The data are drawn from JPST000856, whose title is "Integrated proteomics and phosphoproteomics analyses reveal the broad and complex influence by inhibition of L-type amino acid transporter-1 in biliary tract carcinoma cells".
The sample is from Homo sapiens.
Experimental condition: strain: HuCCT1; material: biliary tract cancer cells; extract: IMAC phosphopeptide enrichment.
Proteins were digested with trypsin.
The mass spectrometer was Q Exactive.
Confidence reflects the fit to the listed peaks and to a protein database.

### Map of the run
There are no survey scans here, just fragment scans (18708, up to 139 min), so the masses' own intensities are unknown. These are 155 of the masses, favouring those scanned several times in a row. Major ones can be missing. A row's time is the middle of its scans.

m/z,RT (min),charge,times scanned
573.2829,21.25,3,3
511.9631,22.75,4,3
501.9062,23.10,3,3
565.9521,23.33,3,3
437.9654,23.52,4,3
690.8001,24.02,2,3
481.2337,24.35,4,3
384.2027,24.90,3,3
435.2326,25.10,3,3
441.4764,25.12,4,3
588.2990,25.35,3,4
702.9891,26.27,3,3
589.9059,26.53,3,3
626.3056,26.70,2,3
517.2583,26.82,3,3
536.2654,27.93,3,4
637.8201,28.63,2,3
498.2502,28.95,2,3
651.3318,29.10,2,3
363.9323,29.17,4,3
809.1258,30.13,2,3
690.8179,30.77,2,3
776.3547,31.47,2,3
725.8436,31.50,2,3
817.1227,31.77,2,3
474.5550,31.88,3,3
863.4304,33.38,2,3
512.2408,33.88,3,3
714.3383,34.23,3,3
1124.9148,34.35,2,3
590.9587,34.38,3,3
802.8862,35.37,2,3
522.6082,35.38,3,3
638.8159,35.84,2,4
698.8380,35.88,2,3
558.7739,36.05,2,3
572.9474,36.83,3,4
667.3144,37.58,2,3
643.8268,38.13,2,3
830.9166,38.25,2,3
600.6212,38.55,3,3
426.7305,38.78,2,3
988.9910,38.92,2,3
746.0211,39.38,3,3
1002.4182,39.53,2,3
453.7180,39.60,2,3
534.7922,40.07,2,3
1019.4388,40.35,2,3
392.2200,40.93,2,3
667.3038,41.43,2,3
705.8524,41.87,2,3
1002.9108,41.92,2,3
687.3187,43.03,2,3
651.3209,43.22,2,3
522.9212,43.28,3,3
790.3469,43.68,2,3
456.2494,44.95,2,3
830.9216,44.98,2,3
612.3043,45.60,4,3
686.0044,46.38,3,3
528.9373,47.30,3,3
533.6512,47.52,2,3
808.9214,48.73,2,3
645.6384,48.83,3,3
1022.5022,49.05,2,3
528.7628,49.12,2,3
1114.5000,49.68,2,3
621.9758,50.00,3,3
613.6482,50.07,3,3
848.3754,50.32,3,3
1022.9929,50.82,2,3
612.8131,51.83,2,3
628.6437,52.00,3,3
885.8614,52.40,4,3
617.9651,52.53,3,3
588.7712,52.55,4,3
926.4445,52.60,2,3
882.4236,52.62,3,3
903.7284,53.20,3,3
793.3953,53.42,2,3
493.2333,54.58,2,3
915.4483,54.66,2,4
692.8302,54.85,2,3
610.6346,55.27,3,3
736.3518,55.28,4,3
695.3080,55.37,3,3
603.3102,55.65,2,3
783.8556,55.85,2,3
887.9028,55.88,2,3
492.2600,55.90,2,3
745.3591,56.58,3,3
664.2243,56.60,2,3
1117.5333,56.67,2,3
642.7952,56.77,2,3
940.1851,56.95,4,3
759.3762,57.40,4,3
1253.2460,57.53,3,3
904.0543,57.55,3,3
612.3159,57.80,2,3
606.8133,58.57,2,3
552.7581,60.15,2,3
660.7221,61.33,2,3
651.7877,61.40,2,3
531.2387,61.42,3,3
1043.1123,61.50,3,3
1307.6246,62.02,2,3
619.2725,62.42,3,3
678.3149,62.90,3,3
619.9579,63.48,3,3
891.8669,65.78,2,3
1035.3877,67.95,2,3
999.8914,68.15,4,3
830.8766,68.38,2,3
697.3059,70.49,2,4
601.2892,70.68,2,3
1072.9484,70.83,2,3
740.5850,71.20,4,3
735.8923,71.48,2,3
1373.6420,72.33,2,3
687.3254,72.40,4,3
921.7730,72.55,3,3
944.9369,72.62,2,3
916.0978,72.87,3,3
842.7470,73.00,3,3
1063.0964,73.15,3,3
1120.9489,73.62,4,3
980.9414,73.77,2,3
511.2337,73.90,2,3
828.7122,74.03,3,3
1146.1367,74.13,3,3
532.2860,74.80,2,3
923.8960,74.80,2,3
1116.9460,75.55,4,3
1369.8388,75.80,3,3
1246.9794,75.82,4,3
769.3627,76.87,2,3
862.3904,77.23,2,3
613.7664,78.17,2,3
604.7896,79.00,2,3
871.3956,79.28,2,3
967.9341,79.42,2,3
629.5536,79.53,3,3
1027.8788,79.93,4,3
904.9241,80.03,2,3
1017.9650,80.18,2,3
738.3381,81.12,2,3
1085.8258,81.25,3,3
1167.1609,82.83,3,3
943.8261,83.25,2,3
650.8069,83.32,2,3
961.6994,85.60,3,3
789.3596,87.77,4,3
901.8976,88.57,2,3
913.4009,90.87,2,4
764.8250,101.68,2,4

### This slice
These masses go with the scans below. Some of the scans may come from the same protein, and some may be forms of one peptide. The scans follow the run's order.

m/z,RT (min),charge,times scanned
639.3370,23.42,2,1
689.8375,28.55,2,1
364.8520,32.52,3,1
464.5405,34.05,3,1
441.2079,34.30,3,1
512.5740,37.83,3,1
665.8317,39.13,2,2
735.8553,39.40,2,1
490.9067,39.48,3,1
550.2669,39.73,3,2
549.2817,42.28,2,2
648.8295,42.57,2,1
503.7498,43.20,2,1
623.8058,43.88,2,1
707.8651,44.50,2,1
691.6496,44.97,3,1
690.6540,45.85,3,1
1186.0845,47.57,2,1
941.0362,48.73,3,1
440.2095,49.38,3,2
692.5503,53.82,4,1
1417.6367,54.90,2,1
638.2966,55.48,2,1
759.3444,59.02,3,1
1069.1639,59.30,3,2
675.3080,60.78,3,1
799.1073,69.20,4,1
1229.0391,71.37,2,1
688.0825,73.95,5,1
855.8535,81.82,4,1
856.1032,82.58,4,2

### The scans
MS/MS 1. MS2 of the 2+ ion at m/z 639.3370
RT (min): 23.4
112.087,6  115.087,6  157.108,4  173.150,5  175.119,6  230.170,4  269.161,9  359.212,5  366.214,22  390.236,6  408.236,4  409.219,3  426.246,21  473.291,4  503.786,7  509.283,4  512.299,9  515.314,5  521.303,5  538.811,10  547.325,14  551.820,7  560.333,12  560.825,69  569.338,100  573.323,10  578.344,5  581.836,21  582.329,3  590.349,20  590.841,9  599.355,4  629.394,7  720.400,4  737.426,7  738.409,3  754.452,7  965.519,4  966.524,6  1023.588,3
Possible sequences:
  [TMT6plex]-ERRT[Phospho]PPGR (secure)
Source protein: Peptidyl-prolyl cis-trans isomerase G (PPIG, Q13427)
Fragment ions: R-NH3 immonium at 112.087 | y1-H2O at 157.108 | y1 at 175.119 | whole tag at 230.170 | b1 at 359.212 | y4-H2O at 408.236 | y4-NH3 at 409.219 | y4 at 426.246 | y5-H3PO4 at 509.283 | b2 at 515.314 | parent-H3PO4^2 at 590.349 | b4-H3PO4 at 754.452

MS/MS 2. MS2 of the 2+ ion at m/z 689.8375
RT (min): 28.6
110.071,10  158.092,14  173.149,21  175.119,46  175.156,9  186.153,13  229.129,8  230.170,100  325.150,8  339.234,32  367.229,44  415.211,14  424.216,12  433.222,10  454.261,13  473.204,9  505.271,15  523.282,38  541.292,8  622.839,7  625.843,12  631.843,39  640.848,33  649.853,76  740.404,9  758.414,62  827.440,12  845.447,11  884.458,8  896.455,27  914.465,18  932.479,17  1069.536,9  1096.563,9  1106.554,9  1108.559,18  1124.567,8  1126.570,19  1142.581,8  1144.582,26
Possible sequences:
  [TMT6plex]-HSS[Phospho]PSGTVAAR (probable)
Source protein: Adenomatous polyposis coli protein (APC, P25054)
Fragment ions: H immonium at 110.071 | y1-NH3 at 158.092 | y1 at 175.119 | y2-NH3 at 229.129 | whole tag at 230.170 | a1 at 339.234 | b1 at 367.229 | b7-H3PO4^2 at 433.222 | b2 at 454.261 | b7-H2O^2 at 473.204 | b3-H3PO4 at 523.282 | parent-H3PO4^2 at 640.848 | y8-H2O at 740.404 | y8 at 758.414 | y9-H3PO4 at 827.440 | y10-H3PO4 at 914.465

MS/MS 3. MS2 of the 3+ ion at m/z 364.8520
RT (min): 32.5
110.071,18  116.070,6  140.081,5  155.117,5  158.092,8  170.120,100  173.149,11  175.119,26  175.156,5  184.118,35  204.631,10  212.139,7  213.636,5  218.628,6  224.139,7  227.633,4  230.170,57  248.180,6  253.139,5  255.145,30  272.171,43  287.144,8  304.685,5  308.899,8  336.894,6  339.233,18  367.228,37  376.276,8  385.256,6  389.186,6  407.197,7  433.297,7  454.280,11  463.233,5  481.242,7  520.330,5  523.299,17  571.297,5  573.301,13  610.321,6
Possible sequences:
  [TMT6plex]-HSSS[Phospho]LPR (uncertain)
  [TMT6plex]-HSS[Phospho]SLPR (outside chance)
  [TMT6plex]-HS[Phospho]SSLPR (outside chance)
Positional isomers that this scan does not fully resolve.
Source protein: Adenomatous polyposis coli protein (APC, P25054)
Fragment ions, taking the likeliest candidate: H immonium at 110.071 | y1-NH3 at 158.092 | y1 at 175.119 | b1^2 at 184.118 | b2-H2O^2 at 218.628 | b2^2 at 227.633 | whole tag at 230.170 | y2-NH3 at 255.145 | y2 at 272.171 | a1 at 339.233 | b1 at 367.228 | y3 at 385.256 | y4-H3PO4 at 454.280

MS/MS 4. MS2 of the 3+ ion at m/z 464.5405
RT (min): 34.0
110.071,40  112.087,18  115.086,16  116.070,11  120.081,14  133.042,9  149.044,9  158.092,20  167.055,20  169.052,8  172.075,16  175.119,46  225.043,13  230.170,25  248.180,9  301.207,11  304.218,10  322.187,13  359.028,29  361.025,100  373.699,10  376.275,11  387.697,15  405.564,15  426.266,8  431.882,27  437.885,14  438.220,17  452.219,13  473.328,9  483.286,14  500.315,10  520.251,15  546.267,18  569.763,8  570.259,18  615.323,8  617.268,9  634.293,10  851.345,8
Possible sequences:
  [TMT6plex]-GRGC[Carbamidomethyl]NES[Phospho]FR (secure)
Source protein: Partitioning defective 3 homolog (PARD3, Q8TEW0) (or a close relative)
Fragment ions: R-NH3 immonium at 112.087 | F immonium at 120.081 | C(cam) immonium at 133.042 | y1-NH3 at 158.092 | y1 at 175.119 | whole tag at 230.170 | y2 at 322.187 | b5^2 at 387.697 | b2-NH3 at 426.266 | parent-H3PO4^3 at 431.882 | b6^2 at 452.219 | b3-NH3 at 483.286 | b3 at 500.315 | y4-H3PO4 at 520.251 | y5-H3PO4 at 634.293 | y7-H3PO4 at 851.345

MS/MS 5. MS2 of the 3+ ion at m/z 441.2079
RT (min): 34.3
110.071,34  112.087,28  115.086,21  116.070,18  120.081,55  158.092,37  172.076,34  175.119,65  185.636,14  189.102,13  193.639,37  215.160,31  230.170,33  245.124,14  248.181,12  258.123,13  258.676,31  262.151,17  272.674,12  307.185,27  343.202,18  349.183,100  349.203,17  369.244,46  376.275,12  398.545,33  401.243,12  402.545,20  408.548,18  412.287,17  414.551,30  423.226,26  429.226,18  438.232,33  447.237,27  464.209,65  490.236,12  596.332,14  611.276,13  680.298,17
Possible sequences:
  [TMT6plex]-RASS[Phospho]FDSSR (secure)
Source protein: Pecanex-like protein 1 (PCNX1, Q96RV3)
Fragment ions: R-NH3 immonium at 112.087 | F immonium at 120.081 | y1-NH3 at 158.092 | y1 at 175.119 | b1^2 at 193.639 | whole tag at 230.170 | y2-NH3 at 245.124 | y2 at 262.151 | b3^2 at 272.674 | b4-H3PO4^2 at 307.185 | y3 at 349.183 | parent-H3PO4^3 at 408.548 | b6-H3PO4^2 at 438.232 | y4 at 464.209 | y5 at 611.276 | y6-H3PO4 at 680.298

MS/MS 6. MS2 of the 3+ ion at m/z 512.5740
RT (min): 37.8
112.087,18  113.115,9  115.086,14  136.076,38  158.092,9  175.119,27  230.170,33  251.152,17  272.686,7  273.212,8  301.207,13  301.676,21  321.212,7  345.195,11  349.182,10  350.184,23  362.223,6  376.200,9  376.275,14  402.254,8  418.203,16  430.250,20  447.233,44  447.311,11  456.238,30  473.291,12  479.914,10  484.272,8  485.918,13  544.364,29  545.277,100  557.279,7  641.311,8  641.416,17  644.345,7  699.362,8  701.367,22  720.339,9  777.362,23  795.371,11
Possible sequences:
  [TMT6plex]-AEDVGYRS[Phospho]SSR (favoured)
  [TMT6plex]-AEDVGYRSSS[Phospho]R (outside chance)
  [TMT6plex]-AEDVGYRSS[Phospho]SR (outside chance)
Positional isomers that this scan does not fully resolve.
Source protein: U3 small nucleolar RNA-associated protein 14 homolog A (UTP14A, Q9BVJ6)
Fragment ions, taking the likeliest candidate: R-NH3 immonium at 112.087 | Y immonium at 136.076 | y1-NH3 at 158.092 | y1 at 175.119 | whole tag at 230.170 | a1 at 273.212 | b1 at 301.207 | y3 at 349.182 | a2 at 402.254 | y4-H3PO4 at 418.203 | b2 at 430.250 | y8-H3PO4^2 at 447.233 | parent-H3PO4^3 at 479.914 | b3 at 545.277 | b4 at 644.345 | b5 at 701.367

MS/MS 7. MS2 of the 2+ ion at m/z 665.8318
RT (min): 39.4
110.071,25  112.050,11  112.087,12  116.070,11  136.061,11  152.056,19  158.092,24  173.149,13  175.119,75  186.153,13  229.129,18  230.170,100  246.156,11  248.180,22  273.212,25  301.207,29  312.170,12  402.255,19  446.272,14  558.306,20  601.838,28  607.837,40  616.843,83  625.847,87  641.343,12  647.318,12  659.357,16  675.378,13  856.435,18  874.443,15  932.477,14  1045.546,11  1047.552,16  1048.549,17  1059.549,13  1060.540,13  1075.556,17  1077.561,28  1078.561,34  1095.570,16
Possible sequences:
  [TMT6plex]-ATSS[Phospho]TQSLAR (favoured)
  [TMT6plex]-ATS[Phospho]STQSLAR (outside chance)
Positional isomers that this scan does not fully resolve.
Source protein: Nuclear mitotic apparatus protein 1 (NUMA1, Q14980)
Fragment ions, taking the likeliest candidate: R-NH3 immonium at 112.087 | y1-NH3 at 158.092 | y1 at 175.119 | y2-NH3 at 229.129 | whole tag at 230.170 | y2 at 246.156 | a1 at 273.212 | b1 at 301.207 | b2 at 402.255 | y4 at 446.272 | b4-H3PO4 at 558.306 | parent-H3PO4^2 at 616.843 | b5-H3PO4 at 659.357 | y6 at 675.378 | b7-H3PO4 at 874.443 | y9-H3PO4 at 932.477

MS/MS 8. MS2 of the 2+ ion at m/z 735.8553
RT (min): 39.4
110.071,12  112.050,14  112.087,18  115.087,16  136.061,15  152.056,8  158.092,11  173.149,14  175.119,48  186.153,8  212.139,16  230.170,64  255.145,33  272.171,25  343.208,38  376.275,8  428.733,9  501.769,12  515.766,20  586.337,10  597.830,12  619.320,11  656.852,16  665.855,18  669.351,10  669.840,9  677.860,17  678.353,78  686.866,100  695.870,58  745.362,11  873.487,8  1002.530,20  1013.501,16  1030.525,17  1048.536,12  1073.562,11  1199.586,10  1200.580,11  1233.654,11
Possible sequences:
  [TMT6plex]-NQRGS[Phospho]FEAPR (secure)
Source protein: LIM domain-containing protein ajuba (AJUBA, Q96IF1)
Fragment ions: R-NH3 immonium at 112.087 | y1-NH3 at 158.092 | y1 at 175.119 | whole tag at 230.170 | y2-NH3 at 255.145 | y2 at 272.171 | y3 at 343.208 | b7-H3PO4^2 at 515.766 | y5 at 619.320 | parent-H3PO4^2 at 686.866 | y7-H3PO4 at 745.362 | b7-H3PO4 at 1030.525

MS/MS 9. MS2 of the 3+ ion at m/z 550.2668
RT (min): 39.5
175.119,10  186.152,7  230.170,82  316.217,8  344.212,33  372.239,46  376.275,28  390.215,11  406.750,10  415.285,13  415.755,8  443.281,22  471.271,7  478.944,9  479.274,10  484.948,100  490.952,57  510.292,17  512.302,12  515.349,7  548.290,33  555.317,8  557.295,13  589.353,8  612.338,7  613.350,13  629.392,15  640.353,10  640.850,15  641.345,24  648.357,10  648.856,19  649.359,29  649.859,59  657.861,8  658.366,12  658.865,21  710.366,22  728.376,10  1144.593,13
Possible sequences:
  [TMT6plex]-NVS[Phospho]ES[Phospho]PNRK[TMT6plex] (secure)
Source protein: Peptidyl-prolyl cis-trans isomerase G (PPIG, Q13427)
Fragment ions: whole tag at 230.170 | a1 at 316.217 | b1 at 344.212 | y4^2 at 372.239 | y1 at 376.275 | y5-H3PO4^2 at 406.750 | a2 at 415.285 | b2 at 443.281 | y6-H3PO4^2 at 471.271 | b3-H3PO4 at 512.302 | y2-NH3 at 515.349 | y3-NH3 at 629.392 | b4-H3PO4 at 641.345

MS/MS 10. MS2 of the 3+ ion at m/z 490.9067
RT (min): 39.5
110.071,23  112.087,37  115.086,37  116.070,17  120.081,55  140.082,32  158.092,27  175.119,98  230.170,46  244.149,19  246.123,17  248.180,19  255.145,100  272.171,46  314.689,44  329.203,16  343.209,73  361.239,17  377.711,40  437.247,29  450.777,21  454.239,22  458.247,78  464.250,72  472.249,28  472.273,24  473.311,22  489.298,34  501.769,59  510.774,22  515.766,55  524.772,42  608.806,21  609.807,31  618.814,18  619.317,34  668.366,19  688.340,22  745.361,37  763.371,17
The same neutral mass as scan 8, at another charge and at about the same time. The peaks in common include that scan's y1, y2, y3 and y5.
Possible sequences:
  [TMT6plex]-NQRGS[Phospho]FEAPR (secure)
Source protein: LIM domain-containing protein ajuba (AJUBA, Q96IF1)
Fragment ions: R-NH3 immonium at 112.087 | F immonium at 120.081 | y1-NH3 at 158.092 | y1 at 175.119 | whole tag at 230.170 | y2-NH3 at 255.145 | y2 at 272.171 | b3^2 at 314.689 | y3 at 343.209 | b5-H3PO4^2 at 377.711 | y4-H2O at 454.239 | parent-H3PO4^3 at 458.247 | y4 at 472.249 | b2 at 472.273 | b7-H3PO4^2 at 515.766 | y5 at 619.317 | b4-NH3 at 668.366 | y6-H3PO4 at 688.340 | y7-H3PO4 at 745.361

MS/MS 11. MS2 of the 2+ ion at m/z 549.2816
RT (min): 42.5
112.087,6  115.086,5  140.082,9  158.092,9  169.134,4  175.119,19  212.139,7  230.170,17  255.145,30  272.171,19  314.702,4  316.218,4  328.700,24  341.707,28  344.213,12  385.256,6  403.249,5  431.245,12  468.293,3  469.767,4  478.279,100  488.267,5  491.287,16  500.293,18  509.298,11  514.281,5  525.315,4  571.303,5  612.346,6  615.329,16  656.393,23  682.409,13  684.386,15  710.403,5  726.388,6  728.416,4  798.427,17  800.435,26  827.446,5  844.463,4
Possible sequences:
  [TMT6plex]-NSTT[Phospho]LPR (favoured)
  [TMT6plex]-NST[Phospho]TLPR (outside chance)
Positional isomers that this scan does not fully resolve.
Source protein: Vasodilator-stimulated phosphoprotein (VASP, P50552)
Fragment ions, taking the likeliest candidate: R-NH3 immonium at 112.087 | y1-NH3 at 158.092 | y1 at 175.119 | whole tag at 230.170 | y2-NH3 at 255.145 | y2 at 272.171 | a1 at 316.218 | b1 at 344.213 | y3 at 385.256 | a2 at 403.249 | b2 at 431.245 | y4-H3PO4 at 468.293 | parent-H3PO4^2 at 500.293 | b3-H2O at 514.281 | b4-H3PO4 at 615.329 | b5-H3PO4 at 728.416

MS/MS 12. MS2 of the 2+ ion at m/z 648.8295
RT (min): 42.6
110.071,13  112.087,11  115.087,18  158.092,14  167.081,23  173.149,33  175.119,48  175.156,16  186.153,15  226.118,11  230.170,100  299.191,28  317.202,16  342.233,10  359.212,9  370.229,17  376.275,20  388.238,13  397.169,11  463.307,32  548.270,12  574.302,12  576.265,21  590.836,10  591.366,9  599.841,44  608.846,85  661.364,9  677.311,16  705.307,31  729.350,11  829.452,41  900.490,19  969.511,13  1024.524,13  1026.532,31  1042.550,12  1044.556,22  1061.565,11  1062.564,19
Possible sequences:
  [TMT6plex]-S[Phospho]APASQASLR (probable)
Source protein: Nuclear mitotic apparatus protein 1 (NUMA1, Q14980)
Fragment ions: R-NH3 immonium at 112.087 | y1-NH3 at 158.092 | y1 at 175.119 | whole tag at 230.170 | b2-H3PO4 at 370.229 | b1 at 397.169 | parent-H3PO4^2 at 599.841 | y6 at 661.364 | y8 at 829.452 | y9 at 900.490

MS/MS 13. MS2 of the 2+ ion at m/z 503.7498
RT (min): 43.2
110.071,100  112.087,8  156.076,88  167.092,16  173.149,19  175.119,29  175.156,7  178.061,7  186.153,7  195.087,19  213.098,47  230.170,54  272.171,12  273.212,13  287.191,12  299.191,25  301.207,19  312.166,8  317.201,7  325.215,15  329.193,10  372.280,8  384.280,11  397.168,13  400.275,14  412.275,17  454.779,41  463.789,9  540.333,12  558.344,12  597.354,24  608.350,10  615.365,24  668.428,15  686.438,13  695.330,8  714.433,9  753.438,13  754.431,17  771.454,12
Possible sequences:
  [TMT6plex]-S[Phospho]IQGVGH (secure)
Source protein: Inositol 1,4,5-trisphosphate-gated calcium channel ITPR3 (ITPR3, Q14573)
Fragment ions: H immonium at 110.071 | y1 at 156.076 | y2-H2O at 195.087 | y2 at 213.098 | whole tag at 230.170 | y3 at 312.166 | b1 at 397.168 | b2-H3PO4 at 412.275 | b3-H3PO4 at 540.333 | b4-H3PO4 at 597.354 | b4 at 695.330 | b6-H3PO4 at 753.438

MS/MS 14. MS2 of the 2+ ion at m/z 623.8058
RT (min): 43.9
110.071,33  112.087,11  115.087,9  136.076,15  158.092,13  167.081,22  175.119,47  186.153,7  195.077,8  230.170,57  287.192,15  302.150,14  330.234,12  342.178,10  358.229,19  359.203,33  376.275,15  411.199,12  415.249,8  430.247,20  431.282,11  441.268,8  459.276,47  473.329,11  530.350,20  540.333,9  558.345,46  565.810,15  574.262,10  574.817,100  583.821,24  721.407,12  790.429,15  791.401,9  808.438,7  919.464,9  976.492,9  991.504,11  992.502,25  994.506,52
Possible sequences:
  [TMT6plex]-GATVYS[Phospho]PSR (secure)
Source protein: Histone-lysine N-methyltransferase SETD5 (SETD5, Q9C0A6)
Fragment ions: R-NH3 immonium at 112.087 | Y immonium at 136.076 | y1-NH3 at 158.092 | y1 at 175.119 | whole tag at 230.170 | b1 at 287.192 | a2 at 330.234 | y3-NH3 at 342.178 | b2 at 358.229 | y3 at 359.203 | a3 at 431.282 | b3-H2O at 441.268 | b3 at 459.276 | a4 at 530.350 | b4-H2O at 540.333 | b4 at 558.345 | parent-H3PO4^2 at 574.817 | b5 at 721.407 | b6-H3PO4 at 790.429 | y7-H3PO4 at 791.401

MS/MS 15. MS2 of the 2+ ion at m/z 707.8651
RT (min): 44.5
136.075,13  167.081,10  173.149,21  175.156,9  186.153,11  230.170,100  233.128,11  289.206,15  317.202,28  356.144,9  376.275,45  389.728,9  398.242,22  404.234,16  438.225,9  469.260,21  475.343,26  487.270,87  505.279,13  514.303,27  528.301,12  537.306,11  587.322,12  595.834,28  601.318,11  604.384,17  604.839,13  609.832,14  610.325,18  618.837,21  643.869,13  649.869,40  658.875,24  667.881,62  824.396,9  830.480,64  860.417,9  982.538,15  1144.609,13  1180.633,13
Possible sequences:
  [TMT6plex]-SST[Phospho]PEEVK[TMT6plex] (secure)
Source protein: Cofilin-1 (CFL1, P23528)
Fragment ions: whole tag at 230.170 | a1 at 289.206 | b1 at 317.202 | int PEE at 356.144 | y1 at 376.275 | b2 at 404.234 | y2 at 475.343 | b3-H3PO4 at 487.270 | y3 at 604.384 | parent-H3PO4^2 at 658.875 | y5 at 830.480

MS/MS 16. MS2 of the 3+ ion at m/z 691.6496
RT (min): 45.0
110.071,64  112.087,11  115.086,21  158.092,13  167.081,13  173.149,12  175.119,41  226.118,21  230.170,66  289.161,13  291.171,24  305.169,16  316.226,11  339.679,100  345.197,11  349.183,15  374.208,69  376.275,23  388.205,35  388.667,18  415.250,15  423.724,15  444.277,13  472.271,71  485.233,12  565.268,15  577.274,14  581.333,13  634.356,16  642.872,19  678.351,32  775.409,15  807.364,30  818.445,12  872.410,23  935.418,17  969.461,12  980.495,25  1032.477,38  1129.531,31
Possible sequences:
  [TMT6plex]-GAGGHS[Phospho]PAPPQTEEC[Carbamidomethyl]LR (secure)
Source protein: ATP-dependent DNA helicase Q5 (RECQL5, O94762)
Fragment ions: H immonium at 110.071 | R-NH3 immonium at 112.087 | y1-NH3 at 158.092 | y1 at 175.119 | int PQ at 226.118 | whole tag at 230.170 | b5^2 at 305.169 | b6-H3PO4^2 at 339.679 | b7-H3PO4^2 at 388.205 | b6^2 at 388.667 | b3 at 415.250 | b8-H3PO4^2 at 423.724 | a4 at 444.277 | b4 at 472.271 | y9^2 at 565.268 | y4 at 577.274 | b6-H3PO4 at 678.351 | b7-H3PO4 at 775.409 | y6 at 807.364 | y7 at 935.418 | y8 at 1032.477 | y9 at 1129.531

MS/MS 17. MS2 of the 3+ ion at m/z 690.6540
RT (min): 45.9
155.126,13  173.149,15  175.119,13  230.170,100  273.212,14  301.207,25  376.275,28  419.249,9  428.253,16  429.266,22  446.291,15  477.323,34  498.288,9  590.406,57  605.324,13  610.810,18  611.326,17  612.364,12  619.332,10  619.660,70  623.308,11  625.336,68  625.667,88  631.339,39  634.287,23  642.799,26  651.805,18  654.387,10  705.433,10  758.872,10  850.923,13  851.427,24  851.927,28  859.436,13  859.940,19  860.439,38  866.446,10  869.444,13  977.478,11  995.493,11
Possible sequences:
  [TMT6plex]-AQS[Phospho]RS[Phospho]REC[Carbamidomethyl]DITK[TMT6plex] with an M+1 precursor (favoured)
Source protein: Peptidyl-prolyl cis-trans isomerase G (PPIG, Q13427), if the peptide is right
Fragment ions: whole tag at 230.170 | a1 at 273.212 | b1 at 301.207 | y1 at 376.275 | b2 at 429.266 | y2 at 477.323 | b3-H3PO4 at 498.288 | y3 at 590.406 | b4-H3PO4 at 654.387 | y4 at 705.433 | b6-H3PO4 at 977.478

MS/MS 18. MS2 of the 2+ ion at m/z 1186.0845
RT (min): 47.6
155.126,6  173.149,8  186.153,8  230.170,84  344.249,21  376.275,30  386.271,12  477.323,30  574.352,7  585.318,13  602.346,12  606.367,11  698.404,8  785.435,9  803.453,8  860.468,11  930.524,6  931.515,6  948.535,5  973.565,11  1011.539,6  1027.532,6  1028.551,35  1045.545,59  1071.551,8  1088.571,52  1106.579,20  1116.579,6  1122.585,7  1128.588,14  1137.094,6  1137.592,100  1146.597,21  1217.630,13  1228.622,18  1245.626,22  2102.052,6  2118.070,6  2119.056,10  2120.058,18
Possible sequences:
  [TMT6plex]-RSELSQDAEPAGS[Phospho]QETK[TMT6plex] (secure)
Source protein: U3 small nucleolar RNA-associated protein 14 homolog A (UTP14A, Q9BVJ6)
Fragment ions: whole tag at 230.170 | y1 at 376.275 | b1 at 386.271 | y2 at 477.323 | a3 at 574.352 | b3-NH3 at 585.318 | b3 at 602.346 | y3 at 606.367 | b4-NH3 at 698.404 | b5-NH3 at 785.435 | y5-H3PO4 at 803.453 | y6-H3PO4 at 860.468 | b6 at 930.524 | b7-H2O at 1027.532 | y8-H3PO4 at 1028.551 | b7 at 1045.545 | b8 at 1116.579 | parent-H3PO4^2 at 1137.094 | a9 at 1217.630 | b9 at 1245.626

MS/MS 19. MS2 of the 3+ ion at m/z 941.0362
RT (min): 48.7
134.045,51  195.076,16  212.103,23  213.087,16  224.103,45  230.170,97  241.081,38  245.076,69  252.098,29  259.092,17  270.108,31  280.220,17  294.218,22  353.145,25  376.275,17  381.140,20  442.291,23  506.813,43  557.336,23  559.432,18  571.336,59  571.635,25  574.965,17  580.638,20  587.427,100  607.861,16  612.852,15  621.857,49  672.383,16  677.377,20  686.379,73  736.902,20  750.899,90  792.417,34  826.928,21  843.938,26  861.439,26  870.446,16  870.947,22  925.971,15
Possible sequences: no peptide assigned

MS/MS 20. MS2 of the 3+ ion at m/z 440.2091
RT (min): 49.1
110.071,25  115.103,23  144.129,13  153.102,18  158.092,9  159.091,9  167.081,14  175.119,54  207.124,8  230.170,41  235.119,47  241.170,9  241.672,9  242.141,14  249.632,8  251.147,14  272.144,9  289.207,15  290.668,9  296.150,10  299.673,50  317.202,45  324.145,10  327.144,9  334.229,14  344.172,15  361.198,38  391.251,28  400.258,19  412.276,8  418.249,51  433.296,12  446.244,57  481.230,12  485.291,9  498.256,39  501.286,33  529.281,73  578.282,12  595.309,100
Possible sequences:
  [TMT6plex]-SET[Phospho]PPHWR (secure)
Source protein: Peptidyl-prolyl cis-trans isomerase G (PPIG, Q13427)
Fragment ions: H immonium at 110.071 | y1-NH3 at 158.092 | W immonium at 159.091 | y1 at 175.119 | int PH-CO at 207.124 | whole tag at 230.170 | int PH at 235.119 | y3^2 at 249.632 | a1 at 289.207 | int HW-CO at 296.150 | b1 at 317.202 | int HW at 324.145 | y2-NH3 at 344.172 | y2 at 361.198 | a2 at 418.249 | b2 at 446.244 | y3-NH3 at 481.230 | y3 at 498.256 | b3-H3PO4 at 529.281 | y4-NH3 at 578.282 | y4 at 595.309

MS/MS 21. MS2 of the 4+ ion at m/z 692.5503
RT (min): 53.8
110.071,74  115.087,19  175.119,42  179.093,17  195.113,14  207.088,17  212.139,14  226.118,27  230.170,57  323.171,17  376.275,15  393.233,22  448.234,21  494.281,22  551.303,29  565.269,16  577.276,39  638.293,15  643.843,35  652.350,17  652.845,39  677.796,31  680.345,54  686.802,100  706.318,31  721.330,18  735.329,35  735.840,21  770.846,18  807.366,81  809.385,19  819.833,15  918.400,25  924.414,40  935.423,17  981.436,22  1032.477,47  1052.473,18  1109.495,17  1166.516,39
Compared with scan 16, this peptide measures about 694.25 Da heavier. Recurring here: scan 16's y1, y4, y6, y7, y8 and y9^2. Moved by the same mass: scan 16's b3 to 1109.495 (b9 here), b4 to 1166.516 (b10 here).
Possible sequences:
  [TMT6plex]-YTGEEDGAGGHS[Phospho]PAPPQTEEC[Carbamidomethyl]LR (secure)
Source protein: ATP-dependent DNA helicase Q5 (RECQL5, O94762)
Fragment ions: H immonium at 110.071 | y1 at 175.119 | int PP at 195.113 | int PQ at 226.118 | whole tag at 230.170 | int PPQ at 323.171 | b1 at 393.233 | y3 at 448.234 | b2 at 494.281 | b3 at 551.303 | y9^2 at 565.269 | y4 at 577.276 | a4 at 652.350 | b4 at 680.345 | b12-H3PO4^2 at 686.802 | y5 at 706.318 | b13-H3PO4^2 at 735.329 | b14-H3PO4^2 at 770.846 | y6 at 807.366 | b5 at 809.385 | b14^2 at 819.833 | y7-NH3 at 918.400 | b6 at 924.414 | y7 at 935.423 | b7 at 981.436 | y8 at 1032.477 | b8 at 1052.473 | b9 at 1109.495 | b10 at 1166.516

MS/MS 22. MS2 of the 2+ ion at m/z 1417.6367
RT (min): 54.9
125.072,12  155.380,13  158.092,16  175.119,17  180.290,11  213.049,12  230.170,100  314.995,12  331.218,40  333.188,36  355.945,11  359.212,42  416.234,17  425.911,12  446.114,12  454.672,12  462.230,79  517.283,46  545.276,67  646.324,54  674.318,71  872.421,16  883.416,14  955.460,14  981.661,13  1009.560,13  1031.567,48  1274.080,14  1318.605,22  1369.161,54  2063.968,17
Possible sequences:
  [TMT6plex]-EGEEPTVYS[Phospho]DEEEPK[TMT6plex]DESAR (probable)
  [TMT6plex]-EGEEPT[Phospho]VYSDEEEPK[TMT6plex]DESAR (outside chance)
Positional isomers that this scan does not fully resolve.
Source protein: Membrane-associated progesterone receptor component 1 (PGRMC1, O00264)
Fragment ions, taking the likeliest candidate: y1-NH3 at 158.092 | y1 at 175.119 | whole tag at 230.170 | a1 at 331.218 | y3 at 333.188 | b1 at 359.212 | b2 at 416.234 | y4 at 462.230 | a3 at 517.283 | b3 at 545.276 | a4 at 646.324 | b4 at 674.318 | b6 at 872.421 | y7 at 1031.567 | b10-H3PO4 at 1318.605

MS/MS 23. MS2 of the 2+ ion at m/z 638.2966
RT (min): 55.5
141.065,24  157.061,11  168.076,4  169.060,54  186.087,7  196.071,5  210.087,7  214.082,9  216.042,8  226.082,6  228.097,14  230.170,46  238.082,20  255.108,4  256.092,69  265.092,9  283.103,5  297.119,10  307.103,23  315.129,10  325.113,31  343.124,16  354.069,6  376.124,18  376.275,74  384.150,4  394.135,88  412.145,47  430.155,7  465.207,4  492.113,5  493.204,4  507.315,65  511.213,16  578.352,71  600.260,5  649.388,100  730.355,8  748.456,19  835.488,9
Possible sequences:
  [Acetyl]-S[Phospho]GSSSVAAMK[TMT6plex] (uncertain)
  [Acetyl]-SGS[Phospho]SSVAAMK[TMT6plex] (outside chance)
Positional isomers that this scan does not fully resolve.
Source protein: Guanine nucleotide-binding protein G(I)/G(S)/G(O) subunit gamma-5 (GNG5, P63218)
Fragment ions, taking the likeliest candidate: b2-H3PO4 at 169.060 | whole tag at 230.170 | b3-H3PO4 at 256.092 | b4-H3PO4 at 343.124 | b3 at 354.069 | y1 at 376.275 | b5-H3PO4 at 430.155 | y2 at 507.315 | y3 at 578.352 | b7-H3PO4 at 600.260 | y4 at 649.388 | y5 at 748.456 | y6 at 835.488

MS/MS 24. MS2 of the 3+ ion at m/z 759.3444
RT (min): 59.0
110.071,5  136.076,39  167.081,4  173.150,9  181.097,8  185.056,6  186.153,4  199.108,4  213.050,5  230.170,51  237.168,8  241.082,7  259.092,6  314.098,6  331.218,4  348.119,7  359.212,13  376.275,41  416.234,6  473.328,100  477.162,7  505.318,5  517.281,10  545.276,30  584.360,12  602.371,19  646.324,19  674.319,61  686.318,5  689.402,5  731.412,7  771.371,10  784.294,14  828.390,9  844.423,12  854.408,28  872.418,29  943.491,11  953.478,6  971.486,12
Against scan 22, the neutral mass is about 558.25 Da lighter. Recurring here: scan 22's b1, b2, b3, b4 and b6. Shifted by that mass: scan 22's y7 to 473.328 (y2 here).
Possible sequences:
  [TMT6plex]-EGEEPTVYS[Phospho]DEEEPK[TMT6plex] (favoured)
  [TMT6plex]-EGEEPTVY[Phospho]SDEEEPK[TMT6plex] (outside chance)
Positional isomers that this scan does not fully resolve.
Source protein: Membrane-associated progesterone receptor component 1 (PGRMC1, O00264)
Fragment ions, taking the likeliest candidate: Y immonium at 136.076 | int PT-H2O at 181.097 | int PT at 199.108 | whole tag at 230.170 | y2^2 at 237.168 | int EE-H2O at 241.082 | int EE at 259.092 | a1 at 331.218 | b1 at 359.212 | y1 at 376.275 | b2 at 416.234 | y2 at 473.328 | a3 at 517.281 | b3 at 545.276 | y3-H2O at 584.360 | y3 at 602.371 | a4 at 646.324 | b4 at 674.319 | y4 at 731.412 | b5 at 771.371 | a6 at 844.423 | b6-H2O at 854.408 | b6 at 872.418 | a7 at 943.491 | b7-H2O at 953.478 | b7 at 971.486

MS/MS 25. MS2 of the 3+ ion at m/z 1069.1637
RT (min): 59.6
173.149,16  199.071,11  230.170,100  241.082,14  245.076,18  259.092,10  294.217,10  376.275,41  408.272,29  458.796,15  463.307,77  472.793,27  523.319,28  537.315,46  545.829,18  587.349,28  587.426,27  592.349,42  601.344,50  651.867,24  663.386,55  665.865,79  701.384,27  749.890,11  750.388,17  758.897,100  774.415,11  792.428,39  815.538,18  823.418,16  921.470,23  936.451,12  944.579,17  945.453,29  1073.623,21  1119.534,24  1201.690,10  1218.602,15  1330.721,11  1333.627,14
Possible sequences:
  [TMT6plex]-K[TMT6plex]VEEEQEADEEDVS[Phospho]EEEAESK[TMT6plex] (secure)
Source protein: Thioredoxin-related transmembrane protein 1 (TMX1, Q9H3N1)
Fragment ions: whole tag at 230.170 | int EE-H2O at 241.082 | int DE at 245.076 | int EE at 259.092 | b1^2 at 294.217 | y1 at 376.275 | b3^2 at 408.272 | y2 at 463.307 | b4^2 at 472.793 | b5^2 at 537.315 | b1 at 587.426 | y3 at 592.349 | b6^2 at 601.344 | y4 at 663.386 | b7^2 at 665.865 | b8^2 at 701.384 | b9-H2O^2 at 749.890 | b9-NH3^2 at 750.388 | b9^2 at 758.897 | y5-H2O at 774.415 | y5 at 792.428 | b3 at 815.538 | b10^2 at 823.418 | y6 at 921.470 | b12-H2O^2 at 936.451 | b4 at 944.579 | b12^2 at 945.453 | b5 at 1073.623 | y8-H3PO4 at 1119.534 | b6 at 1201.690 | y9-H3PO4 at 1218.602 | b7 at 1330.721 | y10-H3PO4 at 1333.627

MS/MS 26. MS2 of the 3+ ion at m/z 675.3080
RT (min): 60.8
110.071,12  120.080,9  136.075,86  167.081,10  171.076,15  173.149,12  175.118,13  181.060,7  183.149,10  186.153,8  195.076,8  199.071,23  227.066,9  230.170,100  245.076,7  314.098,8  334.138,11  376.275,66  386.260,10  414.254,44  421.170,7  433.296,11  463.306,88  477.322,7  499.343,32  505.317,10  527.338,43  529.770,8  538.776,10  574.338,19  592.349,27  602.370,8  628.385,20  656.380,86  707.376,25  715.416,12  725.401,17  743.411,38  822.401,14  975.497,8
Possible sequences:
  [TMT6plex]-PSIESYS[Phospho]EDDESK[TMT6plex] (probable)
Source protein: Adenomatous polyposis coli protein (APC, P25054)
Fragment ions: Y immonium at 136.075 | int ED-H2O at 227.066 | whole tag at 230.170 | int ED at 245.076 | y1 at 376.275 | a2 at 386.260 | b2 at 414.254 | y2 at 463.306 | a3 at 499.343 | b3 at 527.338 | y3-H2O at 574.338 | y3 at 592.349 | a4 at 628.385 | b4 at 656.380 | y4 at 707.376 | a5 at 715.416 | b5-H2O at 725.401 | b5 at 743.411 | y5 at 822.401 | b7-H3PO4 at 975.497

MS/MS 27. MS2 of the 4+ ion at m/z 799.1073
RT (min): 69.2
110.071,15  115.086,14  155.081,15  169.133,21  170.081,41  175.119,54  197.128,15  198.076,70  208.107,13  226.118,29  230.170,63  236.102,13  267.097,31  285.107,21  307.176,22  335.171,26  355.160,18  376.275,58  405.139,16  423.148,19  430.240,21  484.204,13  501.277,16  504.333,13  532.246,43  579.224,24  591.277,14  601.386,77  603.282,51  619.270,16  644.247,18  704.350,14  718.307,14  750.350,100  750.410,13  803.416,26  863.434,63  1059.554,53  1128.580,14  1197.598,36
Possible sequences:
  [TMT6plex]-M[Oxidation]PETVPQEEMPGPPLNSES[Phospho]GEEAPTGR with an M+2 precursor (outside chance)
  [TMT6plex]-M[Oxidation]PETVPQEEMPGPPLNS[Phospho]ESGEEAPTGR with an M+2 precursor (outside chance)
Positional isomers that this scan does not fully resolve.
Source protein: DNA-directed RNA polymerase I subunit RPA34 (POLR1G, O15446), if the peptide is right
Fragment ions, taking the likeliest candidate: y1 at 175.119 | whole tag at 230.170 | y4 at 430.240 | y5 at 501.277 | b4 at 704.350 | b5 at 803.416

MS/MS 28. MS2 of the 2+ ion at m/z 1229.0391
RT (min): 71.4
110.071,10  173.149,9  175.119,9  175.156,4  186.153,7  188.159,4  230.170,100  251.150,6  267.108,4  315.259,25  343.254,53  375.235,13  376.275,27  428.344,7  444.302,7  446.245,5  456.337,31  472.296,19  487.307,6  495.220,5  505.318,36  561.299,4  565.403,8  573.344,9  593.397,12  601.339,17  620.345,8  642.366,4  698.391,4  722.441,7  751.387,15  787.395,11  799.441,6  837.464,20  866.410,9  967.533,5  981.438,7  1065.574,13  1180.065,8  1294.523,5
Possible sequences:
  [TMT6plex]-LLHEDLDES[Phospho]DDDMDEK[TMT6plex] (secure)
Source protein: Arf-GAP with SH3 domain, ANK repeat and PH domain-containing protein 2 (ASAP2, O43150)
Fragment ions: H immonium at 110.071 | whole tag at 230.170 | int LH at 251.150 | int HE at 267.108 | a1 at 315.259 | b1 at 343.254 | y1 at 376.275 | a2 at 428.344 | b2 at 456.337 | y2-H2O at 487.307 | int LHED at 495.220 | y2 at 505.318 | a3 at 565.403 | b3 at 593.397 | y3 at 620.345 | b4 at 722.441 | y4 at 751.387 | b5 at 837.464 | y5 at 866.410 | y6 at 981.438 | b7 at 1065.574 | y9-H3PO4 at 1294.523

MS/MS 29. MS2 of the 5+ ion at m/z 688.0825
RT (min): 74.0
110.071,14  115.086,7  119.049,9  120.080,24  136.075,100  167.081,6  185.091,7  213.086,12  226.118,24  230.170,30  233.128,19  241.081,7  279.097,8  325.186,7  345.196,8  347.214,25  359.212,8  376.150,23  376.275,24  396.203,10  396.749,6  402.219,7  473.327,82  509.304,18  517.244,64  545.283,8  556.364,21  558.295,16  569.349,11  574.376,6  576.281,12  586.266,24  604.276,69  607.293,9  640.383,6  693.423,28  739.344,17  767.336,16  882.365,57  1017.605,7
Possible sequences:
  [TMT6plex]-DGDSYDPY[Phospho]DFSDTEEEM[Oxidation]PQVHT[Phospho]PK[TMT6plex] (outside chance)
  [TMT6plex]-DGDSYDPYDFS[Phospho]DTEEEM[Oxidation]PQVHT[Phospho]PK[TMT6plex] (outside chance)
  [TMT6plex]-DGDSYDPYDFSDT[Phospho]EEEM[Oxidation]PQVHT[Phospho]PK[TMT6plex] (outside chance)
Positional isomers that this scan does not fully resolve.
Source protein: DNA replication licensing factor MCM3 (MCM3, P25205)
Fragment ions, taking the likeliest candidate: H immonium at 110.071 | F immonium at 120.080 | Y immonium at 136.075 | int DP-CO at 185.091 | int DP at 213.086 | int PQ at 226.118 | whole tag at 230.170 | int YD at 279.097 | int PQV at 325.186 | b1 at 345.196 | y4-H3PO4^2 at 347.214 | int YDP at 376.150 | y1 at 376.275 | y4^2 at 396.203 | y5-H3PO4^2 at 396.749 | b2 at 402.219 | y2 at 473.327 | y7-H3PO4^2 at 509.304 | b3 at 517.244 | y3-H3PO4 at 556.364 | y7^2 at 558.295 | a4 at 576.281 | b4-H2O at 586.266 | b4 at 604.276 | y4-H3PO4 at 693.423 | a5 at 739.344 | b5 at 767.336 | b6 at 882.365 | y7-H3PO4 at 1017.605

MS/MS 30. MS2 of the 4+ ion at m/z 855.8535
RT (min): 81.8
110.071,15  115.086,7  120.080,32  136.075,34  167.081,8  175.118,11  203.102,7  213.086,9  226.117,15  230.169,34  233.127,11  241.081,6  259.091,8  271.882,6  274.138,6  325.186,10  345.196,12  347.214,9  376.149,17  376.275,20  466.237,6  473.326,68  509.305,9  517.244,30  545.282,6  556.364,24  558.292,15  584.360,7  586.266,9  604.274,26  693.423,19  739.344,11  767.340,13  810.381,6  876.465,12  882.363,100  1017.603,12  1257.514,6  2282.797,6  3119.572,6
Possible sequences:
  [TMT6plex]-DGDSYDPYDFS[Phospho]DTEEEMPQVHT[Phospho]PK[TMT6plex] (uncertain)
  [TMT6plex]-DGDSYDPYDFSDT[Phospho]EEEMPQVHT[Phospho]PK[TMT6plex] (outside chance)
Positional isomers that this scan does not fully resolve.
Source protein: DNA replication licensing factor MCM3 (MCM3, P25205)
Fragment ions, taking the likeliest candidate: H immonium at 110.071 | F immonium at 120.080 | Y immonium at 136.075 | int DP at 213.086 | int PQ at 226.117 | whole tag at 230.169 | int EE-H2O at 241.081 | int EE at 259.091 | int PQV at 325.186 | b1 at 345.196 | y4-H3PO4^2 at 347.214 | int YDP at 376.149 | y1 at 376.275 | y2 at 473.326 | y7-H3PO4^2 at 509.305 | b3 at 517.244 | y3-H3PO4 at 556.364 | y7^2 at 558.292 | b4-H2O at 586.266 | b4 at 604.274 | y4-H3PO4 at 693.423 | a5 at 739.344 | b5 at 767.340 | b6 at 882.363 | y7-H3PO4 at 1017.603 | b9 at 1257.514

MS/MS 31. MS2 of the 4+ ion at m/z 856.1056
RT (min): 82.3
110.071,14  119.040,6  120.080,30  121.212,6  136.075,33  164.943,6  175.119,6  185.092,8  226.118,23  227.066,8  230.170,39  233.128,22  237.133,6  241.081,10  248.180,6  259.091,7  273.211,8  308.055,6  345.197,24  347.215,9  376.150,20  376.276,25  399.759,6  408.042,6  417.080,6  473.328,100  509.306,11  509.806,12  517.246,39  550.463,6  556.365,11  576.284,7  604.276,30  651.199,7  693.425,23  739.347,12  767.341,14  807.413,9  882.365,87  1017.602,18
Possible sequences:
  [TMT6plex]-DGDSYDPYDFS[Phospho]DTEEEMPQVHT[Phospho]PK[TMT6plex] with an M+1 precursor (uncertain)
  [TMT6plex]-DGDSYDPYDFSDT[Phospho]EEEMPQVHT[Phospho]PK[TMT6plex] with an M+1 precursor (outside chance)
  [TMT6plex]-DGDSYDPY[Phospho]DFSDTEEEMPQVHT[Phospho]PK[TMT6plex] with an M+1 precursor (outside chance)
Positional isomers that this scan does not fully resolve.
Source protein: DNA replication licensing factor MCM3 (MCM3, P25205)
Fragment ions, taking the likeliest candidate: H immonium at 110.071 | F immonium at 120.080 | Y immonium at 136.075 | int PQ at 226.118 | whole tag at 230.170 | int VH at 237.133 | int EE-H2O at 241.081 | int EE at 259.091 | b1 at 345.197 | y4-H3PO4^2 at 347.215 | int YDP at 376.150 | y1 at 376.276 | y2 at 473.328 | y7-H3PO4^2 at 509.306 | y7-H3PO4^2 isotope at 509.806 | b3 at 517.246 | y3-H3PO4 at 556.365 | a4 at 576.284 | b4 at 604.276 | y4-H3PO4 at 693.425 | a5 at 739.347 | b5 at 767.341 | b6 at 882.365 | y7-H3PO4 at 1017.602

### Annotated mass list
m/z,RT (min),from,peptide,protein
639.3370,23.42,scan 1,[TMT6plex]-ERRT[Phospho]PPGR,PPIG
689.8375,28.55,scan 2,[TMT6plex]-HSS[Phospho]PSGTVAAR,APC
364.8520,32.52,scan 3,[TMT6plex]-HSSS[Phospho]LPR (site uncertain),APC
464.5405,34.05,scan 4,[TMT6plex]-GRGC[Carbamidomethyl]NES[Phospho]FR,PARD3 (or a close relative)
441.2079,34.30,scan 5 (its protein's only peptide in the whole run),[TMT6plex]-RASS[Phospho]FDSSR,PCNX1 (rests on one peptide)
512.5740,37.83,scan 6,[TMT6plex]-AEDVGYRS[Phospho]SSR (site uncertain),UTP14A
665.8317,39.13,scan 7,[TMT6plex]-ATSS[Phospho]TQSLAR (site uncertain),NUMA1
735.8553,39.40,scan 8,[TMT6plex]-NQRGS[Phospho]FEAPR,AJUBA
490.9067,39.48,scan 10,[TMT6plex]-NQRGS[Phospho]FEAPR,AJUBA
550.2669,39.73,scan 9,[TMT6plex]-NVS[Phospho]ES[Phospho]PNRK[TMT6plex],PPIG
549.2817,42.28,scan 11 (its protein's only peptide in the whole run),[TMT6plex]-NSTT[Phospho]LPR (site uncertain),VASP (rests on one peptide)
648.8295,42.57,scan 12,[TMT6plex]-S[Phospho]APASQASLR,NUMA1
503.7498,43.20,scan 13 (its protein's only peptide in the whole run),[TMT6plex]-S[Phospho]IQGVGH,ITPR3 (rests on one peptide)
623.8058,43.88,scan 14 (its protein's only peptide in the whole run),[TMT6plex]-GATVYS[Phospho]PSR,SETD5 (rests on one peptide)
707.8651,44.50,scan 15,[TMT6plex]-SST[Phospho]PEEVK[TMT6plex],CFL1
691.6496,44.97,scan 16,[TMT6plex]-GAGGHS[Phospho]PAPPQTEEC[Carbamidomethyl]LR,RECQL5
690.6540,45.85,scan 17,[TMT6plex]-AQS[Phospho]RS[Phospho]REC[Carbamidomethyl]DITK[TMT6plex] with an M+1 precursor (uncertain),"PPIG, if the peptide is right"
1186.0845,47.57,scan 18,[TMT6plex]-RSELSQDAEPAGS[Phospho]QETK[TMT6plex],UTP14A
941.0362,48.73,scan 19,not assigned,-
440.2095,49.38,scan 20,[TMT6plex]-SET[Phospho]PPHWR,PPIG
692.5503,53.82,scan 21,[TMT6plex]-YTGEEDGAGGHS[Phospho]PAPPQTEEC[Carbamidomethyl]LR,RECQL5
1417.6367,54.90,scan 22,[TMT6plex]-EGEEPTVYS[Phospho]DEEEPK[TMT6plex]DESAR (site uncertain),PGRMC1
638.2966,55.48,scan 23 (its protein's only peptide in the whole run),[Acetyl]-S[Phospho]GSSSVAAMK[TMT6plex] (site uncertain),GNG5 (rests on one peptide)
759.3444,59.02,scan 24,[TMT6plex]-EGEEPTVYS[Phospho]DEEEPK[TMT6plex] (site uncertain),PGRMC1
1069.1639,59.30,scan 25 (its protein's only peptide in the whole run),[TMT6plex]-K[TMT6plex]VEEEQEADEEDVS[Phospho]EEEAESK[TMT6plex],TMX1 (rests on one peptide)
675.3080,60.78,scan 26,[TMT6plex]-PSIESYS[Phospho]EDDESK[TMT6plex],APC
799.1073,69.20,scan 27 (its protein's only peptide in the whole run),[TMT6plex]-M[Oxidation]PETVPQEEMPGPPLNSES[Phospho]GEEAPTGR with an M+2 precursor (only a guess),"POLR1G, if the peptide is right (rests on one peptide)"
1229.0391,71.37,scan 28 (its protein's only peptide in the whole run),[TMT6plex]-LLHEDLDES[Phospho]DDDMDEK[TMT6plex],ASAP2 (rests on one peptide)
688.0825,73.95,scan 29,[TMT6plex]-DGDSYDPY[Phospho]DFSDTEEEM[Oxidation]PQVHT[Phospho]PK[TMT6plex] (site uncertain),MCM3
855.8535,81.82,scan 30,[TMT6plex]-DGDSYDPYDFS[Phospho]DTEEEMPQVHT[Phospho]PK[TMT6plex] (site uncertain),MCM3
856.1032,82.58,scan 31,[TMT6plex]-DGDSYDPYDFS[Phospho]DTEEEMPQVHT[Phospho]PK[TMT6plex] with an M+1 precursor (site uncertain),MCM3

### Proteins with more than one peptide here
- Scans 1, 9 and 20: 3 peptides of Peptidyl-prolyl cis-trans isomerase G (PPIG, Q13427). These scans cover residues 356-363, 411-419 and 608-615 of its 754 residues. Scan 17 may belong here too.
- Scans 2, 3 and 26: 3 peptides of Adenomatous polyposis coli protein (APC, P25054). These scans cover residues 981-993, 2554-2560 and 2770-2780 of its 2843 residues.
- Scans 6 and 18: 2 peptides of U3 small nucleolar RNA-associated protein 14 homolog A (UTP14A, Q9BVJ6). These scans cover residues 433-449 and 734-744 of its 771 residues.
- Scans 7 and 12: 2 peptides of Nuclear mitotic apparatus protein 1 (NUMA1, Q14980). These scans cover residues 1840-1859 of its 2115 residues.
- Scans 16 and 21: 2 peptides of ATP-dependent DNA helicase Q5 (RECQL5, O94762). These scans cover residues 804-826 of its 991 residues.
- Scans 22 and 24: 2 peptides of Membrane-associated progesterone receptor component 1 (PGRMC1, O00264). These scans cover residues 173-192 of its 195 residues.